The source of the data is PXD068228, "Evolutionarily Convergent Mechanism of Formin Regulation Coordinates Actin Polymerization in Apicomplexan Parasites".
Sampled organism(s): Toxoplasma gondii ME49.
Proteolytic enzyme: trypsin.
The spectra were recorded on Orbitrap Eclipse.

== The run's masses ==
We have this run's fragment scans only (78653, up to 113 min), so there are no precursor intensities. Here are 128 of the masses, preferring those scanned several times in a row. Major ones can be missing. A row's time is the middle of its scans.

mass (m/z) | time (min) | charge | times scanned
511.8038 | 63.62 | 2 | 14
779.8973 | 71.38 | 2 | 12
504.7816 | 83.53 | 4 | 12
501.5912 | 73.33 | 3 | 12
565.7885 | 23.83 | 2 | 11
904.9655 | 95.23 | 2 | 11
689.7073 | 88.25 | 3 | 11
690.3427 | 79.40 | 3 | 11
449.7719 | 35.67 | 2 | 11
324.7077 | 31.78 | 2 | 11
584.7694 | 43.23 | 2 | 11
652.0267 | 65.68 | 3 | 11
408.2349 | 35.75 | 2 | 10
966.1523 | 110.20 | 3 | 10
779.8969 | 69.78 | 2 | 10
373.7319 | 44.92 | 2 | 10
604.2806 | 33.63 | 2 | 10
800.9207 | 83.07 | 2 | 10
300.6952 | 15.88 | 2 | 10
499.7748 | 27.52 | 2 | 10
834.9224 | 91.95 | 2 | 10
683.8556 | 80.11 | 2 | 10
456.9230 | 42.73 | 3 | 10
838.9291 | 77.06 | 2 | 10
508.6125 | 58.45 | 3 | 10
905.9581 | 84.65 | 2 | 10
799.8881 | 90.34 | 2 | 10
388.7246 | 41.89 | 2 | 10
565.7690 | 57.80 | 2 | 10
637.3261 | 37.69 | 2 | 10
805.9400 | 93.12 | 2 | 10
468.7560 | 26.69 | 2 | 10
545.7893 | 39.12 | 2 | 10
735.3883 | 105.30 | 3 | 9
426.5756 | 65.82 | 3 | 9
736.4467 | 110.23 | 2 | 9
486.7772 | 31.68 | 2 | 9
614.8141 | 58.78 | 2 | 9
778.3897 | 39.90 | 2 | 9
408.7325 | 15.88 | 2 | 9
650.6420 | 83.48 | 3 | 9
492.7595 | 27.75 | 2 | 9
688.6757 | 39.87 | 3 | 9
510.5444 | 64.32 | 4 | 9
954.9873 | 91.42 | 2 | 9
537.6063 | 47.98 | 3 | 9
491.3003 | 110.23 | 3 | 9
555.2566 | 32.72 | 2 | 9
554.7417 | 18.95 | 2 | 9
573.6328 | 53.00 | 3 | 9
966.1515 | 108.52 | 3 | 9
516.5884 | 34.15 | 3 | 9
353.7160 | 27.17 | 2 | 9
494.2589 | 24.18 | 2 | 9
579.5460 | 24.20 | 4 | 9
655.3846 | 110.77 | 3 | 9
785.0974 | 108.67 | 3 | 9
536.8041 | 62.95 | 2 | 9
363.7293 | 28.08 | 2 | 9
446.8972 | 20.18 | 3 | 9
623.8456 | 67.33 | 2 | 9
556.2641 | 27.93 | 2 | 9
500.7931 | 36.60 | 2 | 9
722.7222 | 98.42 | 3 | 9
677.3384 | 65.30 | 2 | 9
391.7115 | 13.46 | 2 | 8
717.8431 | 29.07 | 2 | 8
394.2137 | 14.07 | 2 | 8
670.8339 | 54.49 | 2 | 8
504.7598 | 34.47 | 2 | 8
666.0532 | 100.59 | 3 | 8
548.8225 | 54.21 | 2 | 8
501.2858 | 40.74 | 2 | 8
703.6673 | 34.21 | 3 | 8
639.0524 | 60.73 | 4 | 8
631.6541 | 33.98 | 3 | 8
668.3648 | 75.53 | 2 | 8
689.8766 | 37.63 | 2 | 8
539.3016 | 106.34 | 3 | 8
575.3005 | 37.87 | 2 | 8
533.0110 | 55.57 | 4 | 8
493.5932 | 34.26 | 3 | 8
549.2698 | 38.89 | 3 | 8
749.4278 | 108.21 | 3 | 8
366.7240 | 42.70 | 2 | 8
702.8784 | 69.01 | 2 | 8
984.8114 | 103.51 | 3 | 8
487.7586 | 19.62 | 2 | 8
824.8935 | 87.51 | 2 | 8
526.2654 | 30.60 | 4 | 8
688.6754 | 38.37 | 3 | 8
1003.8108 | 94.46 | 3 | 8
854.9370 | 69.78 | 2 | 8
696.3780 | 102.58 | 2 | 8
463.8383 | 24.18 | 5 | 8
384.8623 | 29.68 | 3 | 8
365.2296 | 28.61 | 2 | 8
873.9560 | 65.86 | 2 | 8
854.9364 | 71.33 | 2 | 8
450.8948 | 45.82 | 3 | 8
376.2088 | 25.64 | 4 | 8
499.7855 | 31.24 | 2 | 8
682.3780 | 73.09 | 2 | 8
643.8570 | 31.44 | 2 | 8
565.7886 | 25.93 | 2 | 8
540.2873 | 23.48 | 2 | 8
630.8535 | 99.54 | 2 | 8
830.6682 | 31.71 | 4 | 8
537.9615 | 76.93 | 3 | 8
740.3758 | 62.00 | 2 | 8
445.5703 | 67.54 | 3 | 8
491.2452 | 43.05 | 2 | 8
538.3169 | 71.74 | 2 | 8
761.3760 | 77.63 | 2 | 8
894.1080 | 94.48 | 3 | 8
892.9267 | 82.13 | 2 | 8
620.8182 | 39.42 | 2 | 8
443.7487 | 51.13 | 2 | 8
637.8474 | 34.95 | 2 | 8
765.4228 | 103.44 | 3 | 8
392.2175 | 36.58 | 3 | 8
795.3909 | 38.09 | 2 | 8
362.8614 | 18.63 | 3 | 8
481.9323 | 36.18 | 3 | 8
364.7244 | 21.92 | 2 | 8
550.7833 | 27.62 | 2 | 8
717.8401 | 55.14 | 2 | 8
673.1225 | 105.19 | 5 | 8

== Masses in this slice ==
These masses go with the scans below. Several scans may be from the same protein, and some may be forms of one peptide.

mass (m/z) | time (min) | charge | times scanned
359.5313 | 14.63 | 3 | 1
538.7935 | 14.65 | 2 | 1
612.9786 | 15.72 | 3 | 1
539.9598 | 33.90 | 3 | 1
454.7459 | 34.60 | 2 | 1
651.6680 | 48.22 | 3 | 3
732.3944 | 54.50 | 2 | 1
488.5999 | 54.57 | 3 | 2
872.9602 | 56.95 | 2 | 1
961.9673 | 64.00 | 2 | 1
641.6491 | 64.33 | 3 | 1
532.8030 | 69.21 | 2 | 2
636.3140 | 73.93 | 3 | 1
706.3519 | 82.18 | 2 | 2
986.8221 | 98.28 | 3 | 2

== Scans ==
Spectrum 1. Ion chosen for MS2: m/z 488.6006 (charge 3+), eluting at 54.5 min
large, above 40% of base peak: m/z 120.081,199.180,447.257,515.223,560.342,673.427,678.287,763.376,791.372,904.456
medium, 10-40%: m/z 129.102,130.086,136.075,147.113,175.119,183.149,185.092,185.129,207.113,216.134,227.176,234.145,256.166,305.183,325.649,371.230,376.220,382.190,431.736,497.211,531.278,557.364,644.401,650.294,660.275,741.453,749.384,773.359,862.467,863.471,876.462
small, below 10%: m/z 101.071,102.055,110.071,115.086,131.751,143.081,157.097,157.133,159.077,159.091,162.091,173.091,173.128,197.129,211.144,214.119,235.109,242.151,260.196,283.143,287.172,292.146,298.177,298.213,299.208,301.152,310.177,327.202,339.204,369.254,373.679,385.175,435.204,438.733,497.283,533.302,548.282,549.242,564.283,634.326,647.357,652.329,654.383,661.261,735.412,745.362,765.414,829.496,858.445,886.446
Identified fragments:
147.113 → y1 +K
234.145 → y2 +S
305.183 → y3 +A
376.220 → y4 +A
447.257 → y5 +A
560.342 → y6 +L
673.427 → y7 +L
515.223 → b4
678.287 → b5 +Y
791.372 → b6 +I
904.456 → b7 +L
129.102 → y1-H2O
130.086 → y1-NH3
216.134 → y2-H2O
287.172 → y3-H2O
497.211 → b4-H2O
660.275 → b5-H2O
661.261 → b5-NH3
773.359 → b6-H2O
886.446 → b7-H2O
102.055 → a1
650.294 → a5
763.376 → a6
876.462 → a7
115.086 → internal AA-CO
143.081 → internal AA
157.133 → internal LA-CO
159.077 → internal AS
185.129 → internal LA
199.180 → internal IL-CO
214.119 → internal AAA
227.176 → internal IL
256.166 → internal LAA
298.213 → internal LLA
301.152 → internal AAAS
327.202 → internal LAAA
369.254 → internal LLAA
548.282 → internal RDYI
549.242 → internal NRDY
136.075 → Imm-Y
Ranking:
- ENRDYILLAAASK	99%
From: Myosin F (TGME49_278870, A0A125YRU2)

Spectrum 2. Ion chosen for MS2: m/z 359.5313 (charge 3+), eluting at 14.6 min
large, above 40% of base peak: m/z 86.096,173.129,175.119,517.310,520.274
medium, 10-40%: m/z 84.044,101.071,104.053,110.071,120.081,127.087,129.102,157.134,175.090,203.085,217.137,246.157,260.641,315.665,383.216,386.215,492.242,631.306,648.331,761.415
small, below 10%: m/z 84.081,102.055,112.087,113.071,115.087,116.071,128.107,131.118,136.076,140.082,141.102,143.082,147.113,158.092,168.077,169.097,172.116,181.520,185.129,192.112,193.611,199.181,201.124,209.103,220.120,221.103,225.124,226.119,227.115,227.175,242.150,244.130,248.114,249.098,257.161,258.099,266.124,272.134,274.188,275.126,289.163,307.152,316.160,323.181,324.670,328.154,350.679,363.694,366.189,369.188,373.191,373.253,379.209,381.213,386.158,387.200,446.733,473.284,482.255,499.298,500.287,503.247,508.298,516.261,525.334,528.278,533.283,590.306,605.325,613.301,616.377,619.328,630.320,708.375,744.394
Identified fragments:
175.119 → y1 +R
246.157 → y2 +A
383.216 → y3 +H
192.112 → y3 2+
520.274 → y4 +H
260.641 → y4 2+
648.331 → y5 +Q
324.670 → y5 2+
761.415 → y6 +L
381.213 → y6 2+
446.733 → y7 2+ +M
482.255 → y8 2+ +A
185.129 → b2 +LA
158.092 → y1-NH3
366.189 → y3-NH3
503.247 → y4-NH3
631.306 → y5-NH3
316.160 → y5-NH3 2+
744.394 → y6-NH3
157.134 → a2
175.090 → internal AM-CO
203.085 → internal AM
209.103 → internal HA
242.150 → internal LQ
266.124 → internal QH
275.126 → internal HH
373.191 → internal MLQ
379.209 → internal LQH
84.044 → Imm-Q-NH3
86.096 → Imm-L/I
101.071 → Imm-Q
104.053 → Imm-M
110.071 → Imm-H
112.087 → Imm-R-NH3
Ranking:
- LAMLQHHAR	99%
From: Myosin F (TGME49_278870, A0A125YRU2)

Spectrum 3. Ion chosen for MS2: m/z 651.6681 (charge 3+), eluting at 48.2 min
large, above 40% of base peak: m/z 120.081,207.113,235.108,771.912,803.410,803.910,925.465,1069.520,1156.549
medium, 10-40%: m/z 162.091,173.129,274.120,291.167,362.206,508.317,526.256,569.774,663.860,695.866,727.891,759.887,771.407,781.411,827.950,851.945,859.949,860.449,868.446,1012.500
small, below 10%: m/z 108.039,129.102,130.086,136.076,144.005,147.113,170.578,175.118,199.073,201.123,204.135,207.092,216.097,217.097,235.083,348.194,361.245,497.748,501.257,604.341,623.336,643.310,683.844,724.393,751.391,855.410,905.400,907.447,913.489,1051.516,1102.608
Identified fragments:
147.113 → y1 +K
204.135 → y2 +G
291.167 → y3 +S
362.206 → y4 +A
695.866 → y14 2+
759.887 → y15 2+ +Q
803.410 → y16 2+ +S
859.949 → y17 2+ +L
235.108 → b2 +SF
348.194 → b3 +L
129.102 → y1-H2O
130.086 → y1-NH3
663.860 → y14-CH4SO 2+
727.891 → y15-CH4SO 2+
771.407 → y16-CH4SO 2+
827.950 → y17-CH4SO 2+
217.097 → b2-H2O
207.113 → a2
216.097 → internal ASG
120.081 → Imm-F
771.912 → y16-CH4SO 2+ 13C
803.910 → y16 2+ 13C
860.449 → y17 2+ 13C
Ranking:
- SFLSQSSM[Oxidation]RPAGNVLASGK	90%
From: Myosin F (TGME49_278870, A0A125YRU2)

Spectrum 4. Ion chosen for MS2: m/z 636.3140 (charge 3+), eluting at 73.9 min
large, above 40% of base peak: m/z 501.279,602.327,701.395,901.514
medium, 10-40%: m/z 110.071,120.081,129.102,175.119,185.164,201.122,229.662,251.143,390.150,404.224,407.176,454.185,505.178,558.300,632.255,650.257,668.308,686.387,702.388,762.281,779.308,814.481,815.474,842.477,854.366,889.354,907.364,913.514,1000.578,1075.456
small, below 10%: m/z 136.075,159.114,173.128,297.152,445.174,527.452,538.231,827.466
Identified fragments:
175.119 → y1 +R
404.224 → y4 +AAS
501.279 → y5 +P
251.143 → y5 2+
602.327 → y6 +T
701.395 → y7 +V
814.481 → y8 +L
901.514 → y9 +S
1000.578 → y10 +V
407.176 → b3 +QMF
650.257 → b5 +DQ
779.308 → b6 +E
907.364 → b7 +Q
390.150 → b3-NH3
505.178 → b4-NH3
632.255 → b5-H2O
762.281 → b6-NH3
889.354 → b7-H2O
1075.456 → b9-H2O
173.128 → internal SL-CO
201.122 → internal SL
120.081 → Imm-F
Ranking:
- QMFDQEQVSLVTPAASR	99%
From: Myosin F (TGME49_278870, A0A125YRU2)

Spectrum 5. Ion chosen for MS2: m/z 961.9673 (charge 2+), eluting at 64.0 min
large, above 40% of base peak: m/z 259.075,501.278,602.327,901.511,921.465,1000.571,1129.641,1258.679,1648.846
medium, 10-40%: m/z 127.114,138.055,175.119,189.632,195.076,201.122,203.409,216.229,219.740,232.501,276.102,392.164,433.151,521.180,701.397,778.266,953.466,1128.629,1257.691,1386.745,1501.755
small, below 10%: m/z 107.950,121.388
Against scan 4, the neutral mass is about 16.00 Da heavier. Shared peaks include that scan's y1, y5, y6, y7, y9 and y10.
Identified fragments:
175.119 → y1 +R
501.278 → y5
602.327 → y6 +T
701.397 → y7 +V
901.511 → y9 +SL
1000.571 → y10 +V
1128.629 → y11 +Q
1257.691 → y12 +E
276.102 → b2 +QM[Oxidation]
259.075 → b2-NH3
521.180 → b4-NH3
778.266 → b6-NH3
953.466 → precursor-NH3 2+
201.122 → internal SL
1129.641 → y11 13C
Ranking:
- QM[Oxidation]FDQEQVSLVTPAASR	99%
From: Myosin F (TGME49_278870, A0A125YRU2)

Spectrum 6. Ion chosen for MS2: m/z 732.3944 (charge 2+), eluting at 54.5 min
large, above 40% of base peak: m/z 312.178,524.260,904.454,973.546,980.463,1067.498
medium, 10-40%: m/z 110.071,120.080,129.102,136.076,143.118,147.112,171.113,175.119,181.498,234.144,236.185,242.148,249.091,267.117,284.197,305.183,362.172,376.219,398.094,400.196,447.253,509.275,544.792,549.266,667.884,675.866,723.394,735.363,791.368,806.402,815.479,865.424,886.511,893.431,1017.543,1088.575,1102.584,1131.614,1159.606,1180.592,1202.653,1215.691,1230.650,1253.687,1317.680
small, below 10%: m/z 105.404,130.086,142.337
The same neutral mass as scan 1, in a different charge state and at about the same time. Recurring here: scan 1's b6, b7, y1, y2, y3, y4 and y5.
Identified fragments:
147.112 → y1 +K
234.144 → y2 +S
305.183 → y3 +A
376.219 → y4 +A
447.253 → y5 +A
667.884 → y12 2+
400.196 → b3 +ENR
791.368 → b6 +DYI
904.454 → b7 +L
1017.543 → b8 +L
509.275 → b8 2+
1088.575 → b9 +A
544.792 → b9 2+
1159.606 → b10 +A
1230.650 → b11 +A
1317.680 → b12 +S
129.102 → y1-H2O
130.086 → y1-NH3
1131.614 → a10
1202.653 → a11
723.394 → precursor-H2O 2+
136.076 → Imm-Y
Ranking:
- ENRDYILLAAASK	99%
From: Myosin F (TGME49_278870, A0A125YRU2)

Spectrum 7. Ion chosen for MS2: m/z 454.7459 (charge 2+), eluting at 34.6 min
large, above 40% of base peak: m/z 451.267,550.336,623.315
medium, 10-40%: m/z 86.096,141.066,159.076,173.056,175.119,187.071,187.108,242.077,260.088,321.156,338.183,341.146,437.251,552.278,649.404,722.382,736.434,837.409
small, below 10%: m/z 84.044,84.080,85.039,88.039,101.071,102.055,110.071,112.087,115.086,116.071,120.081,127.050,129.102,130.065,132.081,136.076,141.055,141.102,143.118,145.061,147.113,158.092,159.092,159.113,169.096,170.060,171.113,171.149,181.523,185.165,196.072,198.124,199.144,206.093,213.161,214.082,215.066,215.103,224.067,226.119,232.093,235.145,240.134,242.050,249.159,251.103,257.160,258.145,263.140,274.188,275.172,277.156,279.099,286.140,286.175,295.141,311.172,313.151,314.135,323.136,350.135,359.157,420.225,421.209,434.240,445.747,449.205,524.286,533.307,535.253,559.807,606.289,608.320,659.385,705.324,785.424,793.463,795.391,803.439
Identified fragments:
175.119 → y1 +R
338.183 → y2 +Y
451.267 → y3 +I
550.336 → y4 +V
649.404 → y5 +V
736.434 → y6 +S
793.463 → y7 +G
173.056 → b2 +DG
260.088 → b3 +S
359.157 → b4 +V
158.092 → y1-NH3
321.156 → y2-NH3
434.240 → y3-NH3
533.307 → y4-NH3
242.077 → b3-H2O
341.146 → b4-H2O
88.039 → a1
145.061 → a2
232.093 → a3
159.113 → internal SV-CO
169.096 → internal SV-H2O
171.149 → internal VV-CO
185.165 → internal VI-CO
187.108 → internal SV
199.144 → internal VV
213.161 → internal VI
249.159 → internal IY-CO
277.156 → internal IY
286.175 → internal SVV
86.096 → Imm-L/I
112.087 → Imm-R-NH3
136.076 → Imm-Y
Ranking:
- DGSVVIYR	99%
From: Myosin F (TGME49_278870, A0A125YRU2)
Likely co-fragmented peptide: ADVADYVR/2 at m/z 454.73, with b2 187.071, y2 274.188, b3 286.140, y3 437.251, y4 552.278, y5 623.315, y6 722.382, y7 837.409

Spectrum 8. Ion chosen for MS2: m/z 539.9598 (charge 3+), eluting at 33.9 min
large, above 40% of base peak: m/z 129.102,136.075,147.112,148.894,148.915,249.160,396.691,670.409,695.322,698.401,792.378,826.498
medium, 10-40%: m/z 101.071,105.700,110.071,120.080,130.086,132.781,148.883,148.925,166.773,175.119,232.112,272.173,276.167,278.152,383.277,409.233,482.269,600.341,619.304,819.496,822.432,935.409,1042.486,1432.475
Identified fragments:
147.112 → y1 +K
278.152 → y2 +M
695.322 → y7
792.378 → y8 +P
396.691 → y8 2+
383.277 → b3 +LLR
698.401 → b6 +PSM
826.498 → b7 +K
129.102 → y1-H2O
130.086 → y1-NH3
670.409 → a6
Ranking:
- LLRPSMKPGGTAMMK	90%
From: Myosin F (TGME49_278870, A0A125YRU2)

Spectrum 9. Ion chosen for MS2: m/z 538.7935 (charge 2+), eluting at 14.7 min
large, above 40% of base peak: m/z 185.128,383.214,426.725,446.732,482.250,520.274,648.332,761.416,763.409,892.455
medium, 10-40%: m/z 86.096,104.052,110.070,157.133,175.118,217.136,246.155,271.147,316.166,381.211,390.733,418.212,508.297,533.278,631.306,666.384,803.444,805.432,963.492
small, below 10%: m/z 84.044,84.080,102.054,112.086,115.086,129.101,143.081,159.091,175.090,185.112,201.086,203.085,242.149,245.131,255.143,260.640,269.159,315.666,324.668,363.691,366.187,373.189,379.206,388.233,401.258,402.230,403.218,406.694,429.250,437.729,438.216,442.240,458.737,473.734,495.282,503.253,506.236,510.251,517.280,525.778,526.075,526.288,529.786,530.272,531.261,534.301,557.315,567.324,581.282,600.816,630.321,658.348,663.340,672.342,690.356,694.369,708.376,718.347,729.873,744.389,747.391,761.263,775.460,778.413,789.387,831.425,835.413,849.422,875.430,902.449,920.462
Same neutral mass as scan 2, in a different charge state and at about the same time. The peaks in common include scan 2's y4, y4 2+, y5, y5 2+, y6, y6 2+, y7 2+ and y8 2+.
Identified fragments:
175.118 → y1 +R
246.155 → y2 +A
383.214 → y3 +H
520.274 → y4 +H
260.640 → y4 2+
648.332 → y5 +Q
324.668 → y5 2+
761.416 → y6 +L
381.211 → y6 2+
892.455 → y7 +M
446.732 → y7 2+
963.492 → y8 +A
482.250 → y8 2+
185.128 → b2 +LA
316.166 → b3 +M
429.250 → b4 +L
557.315 → b5 +Q
694.369 → b6 +H
831.425 → b7 +H
366.187 → y3-NH3
631.306 → y5-NH3
744.389 → y6-NH3
875.430 → y7-NH3
438.216 → y7-NH3 2+
473.734 → y8-NH3 2+
157.133 → a2
401.258 → a4
529.786 → precursor-H2O 2+
175.090 → internal AM-CO
203.085 → internal AM
217.136 → internal ML-CO
242.149 → internal LQ
245.131 → internal ML
373.189 → internal MLQ
379.206 → internal LQH
510.251 → internal MLQH
84.044 → Imm-Q-NH3
86.096 → Imm-L/I
104.052 → Imm-M
110.070 → Imm-H
112.086 → Imm-R-NH3
Ranking:
- LAMLQHHAR	99%
From: Myosin F (TGME49_278870, A0A125YRU2)

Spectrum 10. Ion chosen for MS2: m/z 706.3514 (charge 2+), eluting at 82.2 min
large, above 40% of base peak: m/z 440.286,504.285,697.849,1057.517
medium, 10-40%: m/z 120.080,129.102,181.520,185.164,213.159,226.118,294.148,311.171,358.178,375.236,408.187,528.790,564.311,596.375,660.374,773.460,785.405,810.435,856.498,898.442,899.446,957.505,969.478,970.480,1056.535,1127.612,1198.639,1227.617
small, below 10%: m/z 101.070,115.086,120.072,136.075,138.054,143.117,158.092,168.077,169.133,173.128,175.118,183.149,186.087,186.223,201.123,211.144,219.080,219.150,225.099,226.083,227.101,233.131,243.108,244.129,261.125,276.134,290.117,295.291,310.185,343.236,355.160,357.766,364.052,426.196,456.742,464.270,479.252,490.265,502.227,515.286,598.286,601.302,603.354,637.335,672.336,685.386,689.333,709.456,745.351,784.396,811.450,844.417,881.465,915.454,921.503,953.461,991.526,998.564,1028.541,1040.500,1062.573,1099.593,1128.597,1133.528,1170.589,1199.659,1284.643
Identified fragments:
175.118 → y1 +R
375.236 → y3 +SI
490.265 → y4 +D
637.335 → y5 +F
784.396 → y6 +F
898.442 → y7 +N
969.478 → y8 +A
186.087 → b2 +QG
243.108 → b3 +G
168.077 → b2-H2O
225.099 → b3-H2O
226.083 → b3-NH3
426.196 → b5-NH3
101.070 → a1
158.092 → a2
697.849 → precursor-NH3 2+
120.080 → Imm-F
Ranking:
- QGGLSANFFDSIR	99%
From: Myosin F (TGME49_278870, A0A125YRU2)
Likely co-fragmented peptide: LVDKPEQFVAAM[Oxidation]LGVPLM[Oxidation]K/3 at m/z 706.72, with b2 213.159, y2 294.148, y4 504.285, y5 603.354, y6 660.374, y7 773.460, b7 810.435, b8 957.505, y9 991.526, y10 1062.573, b10 1127.612, b11 1198.639

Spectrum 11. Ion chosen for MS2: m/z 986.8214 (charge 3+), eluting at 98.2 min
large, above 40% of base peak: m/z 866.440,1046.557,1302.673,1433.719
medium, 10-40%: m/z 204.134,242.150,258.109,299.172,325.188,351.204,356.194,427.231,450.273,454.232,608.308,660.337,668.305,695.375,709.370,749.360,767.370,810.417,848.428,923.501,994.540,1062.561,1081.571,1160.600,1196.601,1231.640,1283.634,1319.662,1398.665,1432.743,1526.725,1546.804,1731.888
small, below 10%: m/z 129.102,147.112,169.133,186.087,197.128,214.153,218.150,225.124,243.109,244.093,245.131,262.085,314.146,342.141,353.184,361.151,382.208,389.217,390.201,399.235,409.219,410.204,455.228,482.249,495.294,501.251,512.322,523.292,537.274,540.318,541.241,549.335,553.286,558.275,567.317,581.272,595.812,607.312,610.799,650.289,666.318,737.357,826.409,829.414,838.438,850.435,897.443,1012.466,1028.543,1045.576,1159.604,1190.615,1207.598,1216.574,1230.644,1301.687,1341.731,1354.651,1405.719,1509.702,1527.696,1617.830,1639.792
Identified fragments:
147.112 → y1 +K
204.134 → y2 +G
351.204 → y3 +F
450.273 → y4 +V
549.335 → y5 +V
709.370 → y6 +C[Carbamidomethyl]
810.417 → y7 +T
923.501 → y8 +I
994.540 → y9 +A
1081.571 → y10 +S
1196.601 → y11 +D
1283.634 → y12 +S
1398.665 → y13 +D
1526.725 → y14 +Q
1639.792 → y15 +L
581.272 → b5
668.305 → b6 +S
767.370 → b7 +V
866.440 → b8 +V
482.249 → b9 2+ +P
1062.561 → b10 +V
1190.615 → b11 +Q
595.812 → b11 2+
1319.662 → b12 +E
660.337 → b12 2+
1432.743 → b13 +L
129.102 → y1-H2O
1509.702 → y14-NH3
650.289 → b6-H2O
749.360 → b7-H2O
848.428 → b8-H2O
829.414 → b15-H2O 2+
838.438 → a8
169.133 → internal VP-CO
197.128 → internal VP
244.093 → internal DQ
258.109 → internal QE
262.085 → internal TC[Carbamidomethyl]
325.188 → internal PVQ
454.232 → internal PVQE
567.317 → internal PVQEL
695.375 → internal PVQELQ
Ranking:
- SLDQHSVVPVQELQDSDSAITC[Carbamidomethyl]VVFGK	99%
From: Myosin F (TGME49_278870, A0A125YRU2)
Likely co-fragmented peptide: IQNAIMAANPVLEAFGNAK/2 at m/z 986.52, with y2 218.150, b2 242.150, b3 356.194, y4 389.217, b4 427.231, b5 540.318, y10 1045.576, y12 1230.644, y13 1301.687

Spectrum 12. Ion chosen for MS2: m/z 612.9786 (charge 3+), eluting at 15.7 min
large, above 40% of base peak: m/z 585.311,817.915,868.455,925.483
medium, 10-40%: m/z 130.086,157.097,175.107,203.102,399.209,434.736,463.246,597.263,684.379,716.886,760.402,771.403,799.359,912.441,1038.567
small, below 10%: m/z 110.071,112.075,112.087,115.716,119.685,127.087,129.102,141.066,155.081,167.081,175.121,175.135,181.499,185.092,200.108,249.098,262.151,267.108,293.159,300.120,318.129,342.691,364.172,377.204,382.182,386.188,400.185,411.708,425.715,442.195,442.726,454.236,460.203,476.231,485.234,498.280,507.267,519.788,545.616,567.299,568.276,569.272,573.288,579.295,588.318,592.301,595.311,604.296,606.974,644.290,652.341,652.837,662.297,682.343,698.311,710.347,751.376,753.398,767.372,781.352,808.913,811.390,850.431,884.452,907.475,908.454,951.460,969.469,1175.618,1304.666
Identified fragments:
175.121 → y1 +R
262.151 → y2 +S
399.209 → y3 +H
200.108 → y3 2+
498.280 → y4 +V
585.311 → y5 +S
293.159 → y5 2+
684.379 → y6 +V
342.691 → y6 2+
771.403 → y7 +S
868.455 → y8 +P
434.736 → y8 2+
925.483 → y9 +G
463.246 → y9 2+
1038.567 → y10 +I
519.788 → y10 2+
1175.618 → y11 +H
588.318 → y11 2+
1304.666 → y12 +E
652.837 → y12 2+
716.886 → y13 2+ +K
760.402 → y14 2+ +S
507.267 → y14 3+
817.915 → y15 2+ +D
545.616 → y15 3+
579.295 → y16 3+ +T
203.102 → b2 +TT
318.129 → b3 +D
662.297 → b6 +SKE
799.359 → b7 +H
400.185 → b7 2+
912.441 → b8 +I
969.469 → b9 +G
485.234 → b9 2+
382.182 → y3-NH3
567.299 → y5-H2O
568.276 → y5-NH3
753.398 → y7-H2O
377.204 → y7-H2O 2+
907.475 → y9-H2O
908.454 → y9-NH3
454.236 → y9-H2O 2+
808.913 → y15-H2O 2+
185.092 → b2-H2O
300.120 → b3-H2O
644.290 → b6-H2O
781.352 → b7-H2O
951.460 → b9-H2O
476.231 → b9-H2O 2+
175.107 → a2
884.452 → a8
606.974 → precursor-H2O 3+
127.087 → internal GP-CO
155.081 → internal GP
249.098 → internal EH-H2O
267.108 → internal EH
460.203 → internal DSKE
110.071 → Imm-H
112.087 → Imm-R-NH3
Ranking:
- TTDSKEHIGPSVSVHSR	99%
From: Myosin F (TGME49_278870, A0A125YRU2)

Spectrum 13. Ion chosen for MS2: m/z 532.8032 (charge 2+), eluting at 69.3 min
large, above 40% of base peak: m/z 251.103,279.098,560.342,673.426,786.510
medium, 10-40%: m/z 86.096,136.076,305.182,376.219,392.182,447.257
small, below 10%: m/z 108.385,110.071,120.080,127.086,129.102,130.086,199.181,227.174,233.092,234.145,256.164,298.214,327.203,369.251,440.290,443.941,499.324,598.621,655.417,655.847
Compared with scan 6, this peptide measures about 399.18 Da lighter. The peaks in common include scan 6's y2, y3, y4 and y5. Shifted by that mass: scan 6's b6 to 392.182 (b3 here).
Identified fragments:
234.145 → y2 +SK
305.182 → y3 +A
376.219 → y4 +A
447.257 → y5 +A
560.342 → y6 +L
673.426 → y7 +L
786.510 → y8 +I
279.098 → b2 +DY
392.182 → b3 +I
129.102 → y1-H2O
130.086 → y1-NH3
655.417 → y7-H2O
251.103 → a2
199.181 → internal IL-CO
227.174 → internal IL
256.164 → internal LAA
298.214 → internal LLA
327.203 → internal LAAA
369.251 → internal LLAA
86.096 → Imm-L/I
136.076 → Imm-Y
Ranking:
- DYILLAAASK	99%
From: Myosin F (TGME49_278870, A0A125YRU2)

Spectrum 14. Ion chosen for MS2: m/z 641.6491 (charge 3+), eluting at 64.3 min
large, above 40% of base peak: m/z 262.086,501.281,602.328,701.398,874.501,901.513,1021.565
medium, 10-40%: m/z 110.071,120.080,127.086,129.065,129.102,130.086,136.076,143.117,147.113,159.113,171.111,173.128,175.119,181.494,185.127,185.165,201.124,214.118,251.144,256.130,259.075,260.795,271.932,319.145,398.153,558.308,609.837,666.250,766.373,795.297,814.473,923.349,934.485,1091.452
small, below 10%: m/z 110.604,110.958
Same neutral mass as scan 5, in a different charge state and at about the same time. The peaks in common include that scan's y1, y5, y6, y7 and y9.
Identified fragments:
175.119 → y1 +R
501.281 → y5
251.144 → y5 2+
602.328 → y6 +T
701.398 → y7 +V
814.473 → y8 +L
901.513 → y9 +S
666.250 → b5
795.297 → b6 +E
923.349 → b7 +Q
259.075 → b2-NH3
1091.452 → b9-H2O
173.128 → internal SL-CO
201.124 → internal SL
120.080 → Imm-F
Ranking:
- QM[Oxidation]FDQEQVSLVTPAASR	99%
From: Myosin F (TGME49_278870, A0A125YRU2)

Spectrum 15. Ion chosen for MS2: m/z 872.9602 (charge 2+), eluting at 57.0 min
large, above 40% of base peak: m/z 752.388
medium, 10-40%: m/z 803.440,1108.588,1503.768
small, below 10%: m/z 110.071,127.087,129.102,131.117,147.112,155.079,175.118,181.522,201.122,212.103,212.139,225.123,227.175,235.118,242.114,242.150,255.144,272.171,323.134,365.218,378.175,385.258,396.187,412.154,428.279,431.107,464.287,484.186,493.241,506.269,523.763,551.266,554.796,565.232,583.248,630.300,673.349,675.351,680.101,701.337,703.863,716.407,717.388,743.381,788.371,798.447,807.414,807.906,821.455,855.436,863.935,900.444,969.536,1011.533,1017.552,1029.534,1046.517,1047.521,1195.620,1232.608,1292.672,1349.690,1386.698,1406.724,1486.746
Identified fragments:
175.118 → y1 +R
272.171 → y2 +P
385.258 → y3 +L
716.407 → y6 +PFS
803.440 → y7 +S
1011.533 → y9 +HA
506.269 → y9 2+
1108.588 → y10 +P
554.796 → y10 2+
1195.620 → y11 +S
1292.672 → y12 +P
1349.690 → y13 +G
675.351 → y13 2+
1406.724 → y14 +G
703.863 → y14 2+
1503.768 → y15 +P
752.388 → y15 2+
242.150 → b2 +LQ
255.144 → y2-NH3
1486.746 → y15-NH3
743.381 → y15-H2O 2+
807.414 → y16-H2O 2+
807.906 → y16-NH3 2+
225.123 → b2-NH3
201.122 → internal SL
212.103 → internal PGG
235.118 → internal PH
242.114 → internal GPS
396.187 → internal PGGPS
493.241 → internal PGGPSP
110.071 → Imm-H
Ranking:
- LQPGGPSPHASPFSLPR	99%
From: Myosin F (TGME49_278870, A0A125YRU2)

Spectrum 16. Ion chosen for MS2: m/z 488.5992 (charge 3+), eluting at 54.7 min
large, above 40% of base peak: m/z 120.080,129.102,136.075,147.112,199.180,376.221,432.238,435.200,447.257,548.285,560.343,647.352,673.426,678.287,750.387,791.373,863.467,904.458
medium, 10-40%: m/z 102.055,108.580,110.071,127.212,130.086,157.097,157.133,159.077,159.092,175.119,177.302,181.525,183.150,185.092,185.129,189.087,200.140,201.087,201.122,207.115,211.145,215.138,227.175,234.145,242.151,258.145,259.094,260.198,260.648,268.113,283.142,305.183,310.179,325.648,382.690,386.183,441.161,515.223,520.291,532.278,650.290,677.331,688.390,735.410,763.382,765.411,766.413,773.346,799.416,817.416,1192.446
Same neutral mass as scan 6, at another charge and at about the same time. Shared peaks include scan 6's b6, b7, y1, y2, y3, y4 and y5.
Identified fragments:
147.112 → y1 +K
234.145 → y2 +S
305.183 → y3 +A
376.221 → y4 +A
447.257 → y5 +A
560.343 → y6 +L
673.426 → y7 +L
515.223 → b4
678.287 → b5 +Y
791.373 → b6 +I
904.458 → b7 +L
129.102 → y1-H2O
130.086 → y1-NH3
102.055 → a1
650.290 → a5
435.200 → internal RDY
548.285 → internal RDYI
136.075 → Imm-Y
Ranking:
- ENRDYILLAAASK	99%
From: Myosin F (TGME49_278870, A0A125YRU2)

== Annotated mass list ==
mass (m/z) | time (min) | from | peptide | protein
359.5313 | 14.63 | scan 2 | LAMLQHHAR | Myosin F (A0A125YRU2)
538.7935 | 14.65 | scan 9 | LAMLQHHAR | Myosin F (A0A125YRU2)
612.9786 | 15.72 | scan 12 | TTDSKEHIGPSVSVHSR | Myosin F (A0A125YRU2)
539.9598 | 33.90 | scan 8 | LLRPSMKPGGTAMMK | Myosin F (A0A125YRU2)
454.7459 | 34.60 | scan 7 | DGSVVIYR | Myosin F (A0A125YRU2)
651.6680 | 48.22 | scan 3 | SFLSQSSM[Oxidation]RPAGNVLASGK | Myosin F (A0A125YRU2)
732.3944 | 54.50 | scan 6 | ENRDYILLAAASK | Myosin F (A0A125YRU2)
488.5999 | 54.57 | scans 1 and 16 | ENRDYILLAAASK | Myosin F (A0A125YRU2)
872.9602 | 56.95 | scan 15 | LQPGGPSPHASPFSLPR | Myosin F (A0A125YRU2)
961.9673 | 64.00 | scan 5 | QM[Oxidation]FDQEQVSLVTPAASR | Myosin F (A0A125YRU2)
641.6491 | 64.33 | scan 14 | QM[Oxidation]FDQEQVSLVTPAASR | Myosin F (A0A125YRU2)
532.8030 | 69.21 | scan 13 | DYILLAAASK | Myosin F (A0A125YRU2)
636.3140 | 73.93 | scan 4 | QMFDQEQVSLVTPAASR | Myosin F (A0A125YRU2)
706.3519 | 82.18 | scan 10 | QGGLSANFFDSIR | Myosin F (A0A125YRU2)
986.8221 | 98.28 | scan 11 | SLDQHSVVPVQELQDSDSAITC[Carbamidomethyl]VVFGK | Myosin F (A0A125YRU2)

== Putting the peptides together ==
- Scans 1, 2, 3, 4, 5, 6, 7, 8, 9, 10, 11, 12, 13, 14, 15 and 16: 11 peptides of Myosin F (TGME49_278870, A0A125YRU2). These scans cover residues 1454-1479, 1522-1553, 1560-1574, 1580-1606, 1609-1629 and 1638-1671 of its 1953 residues.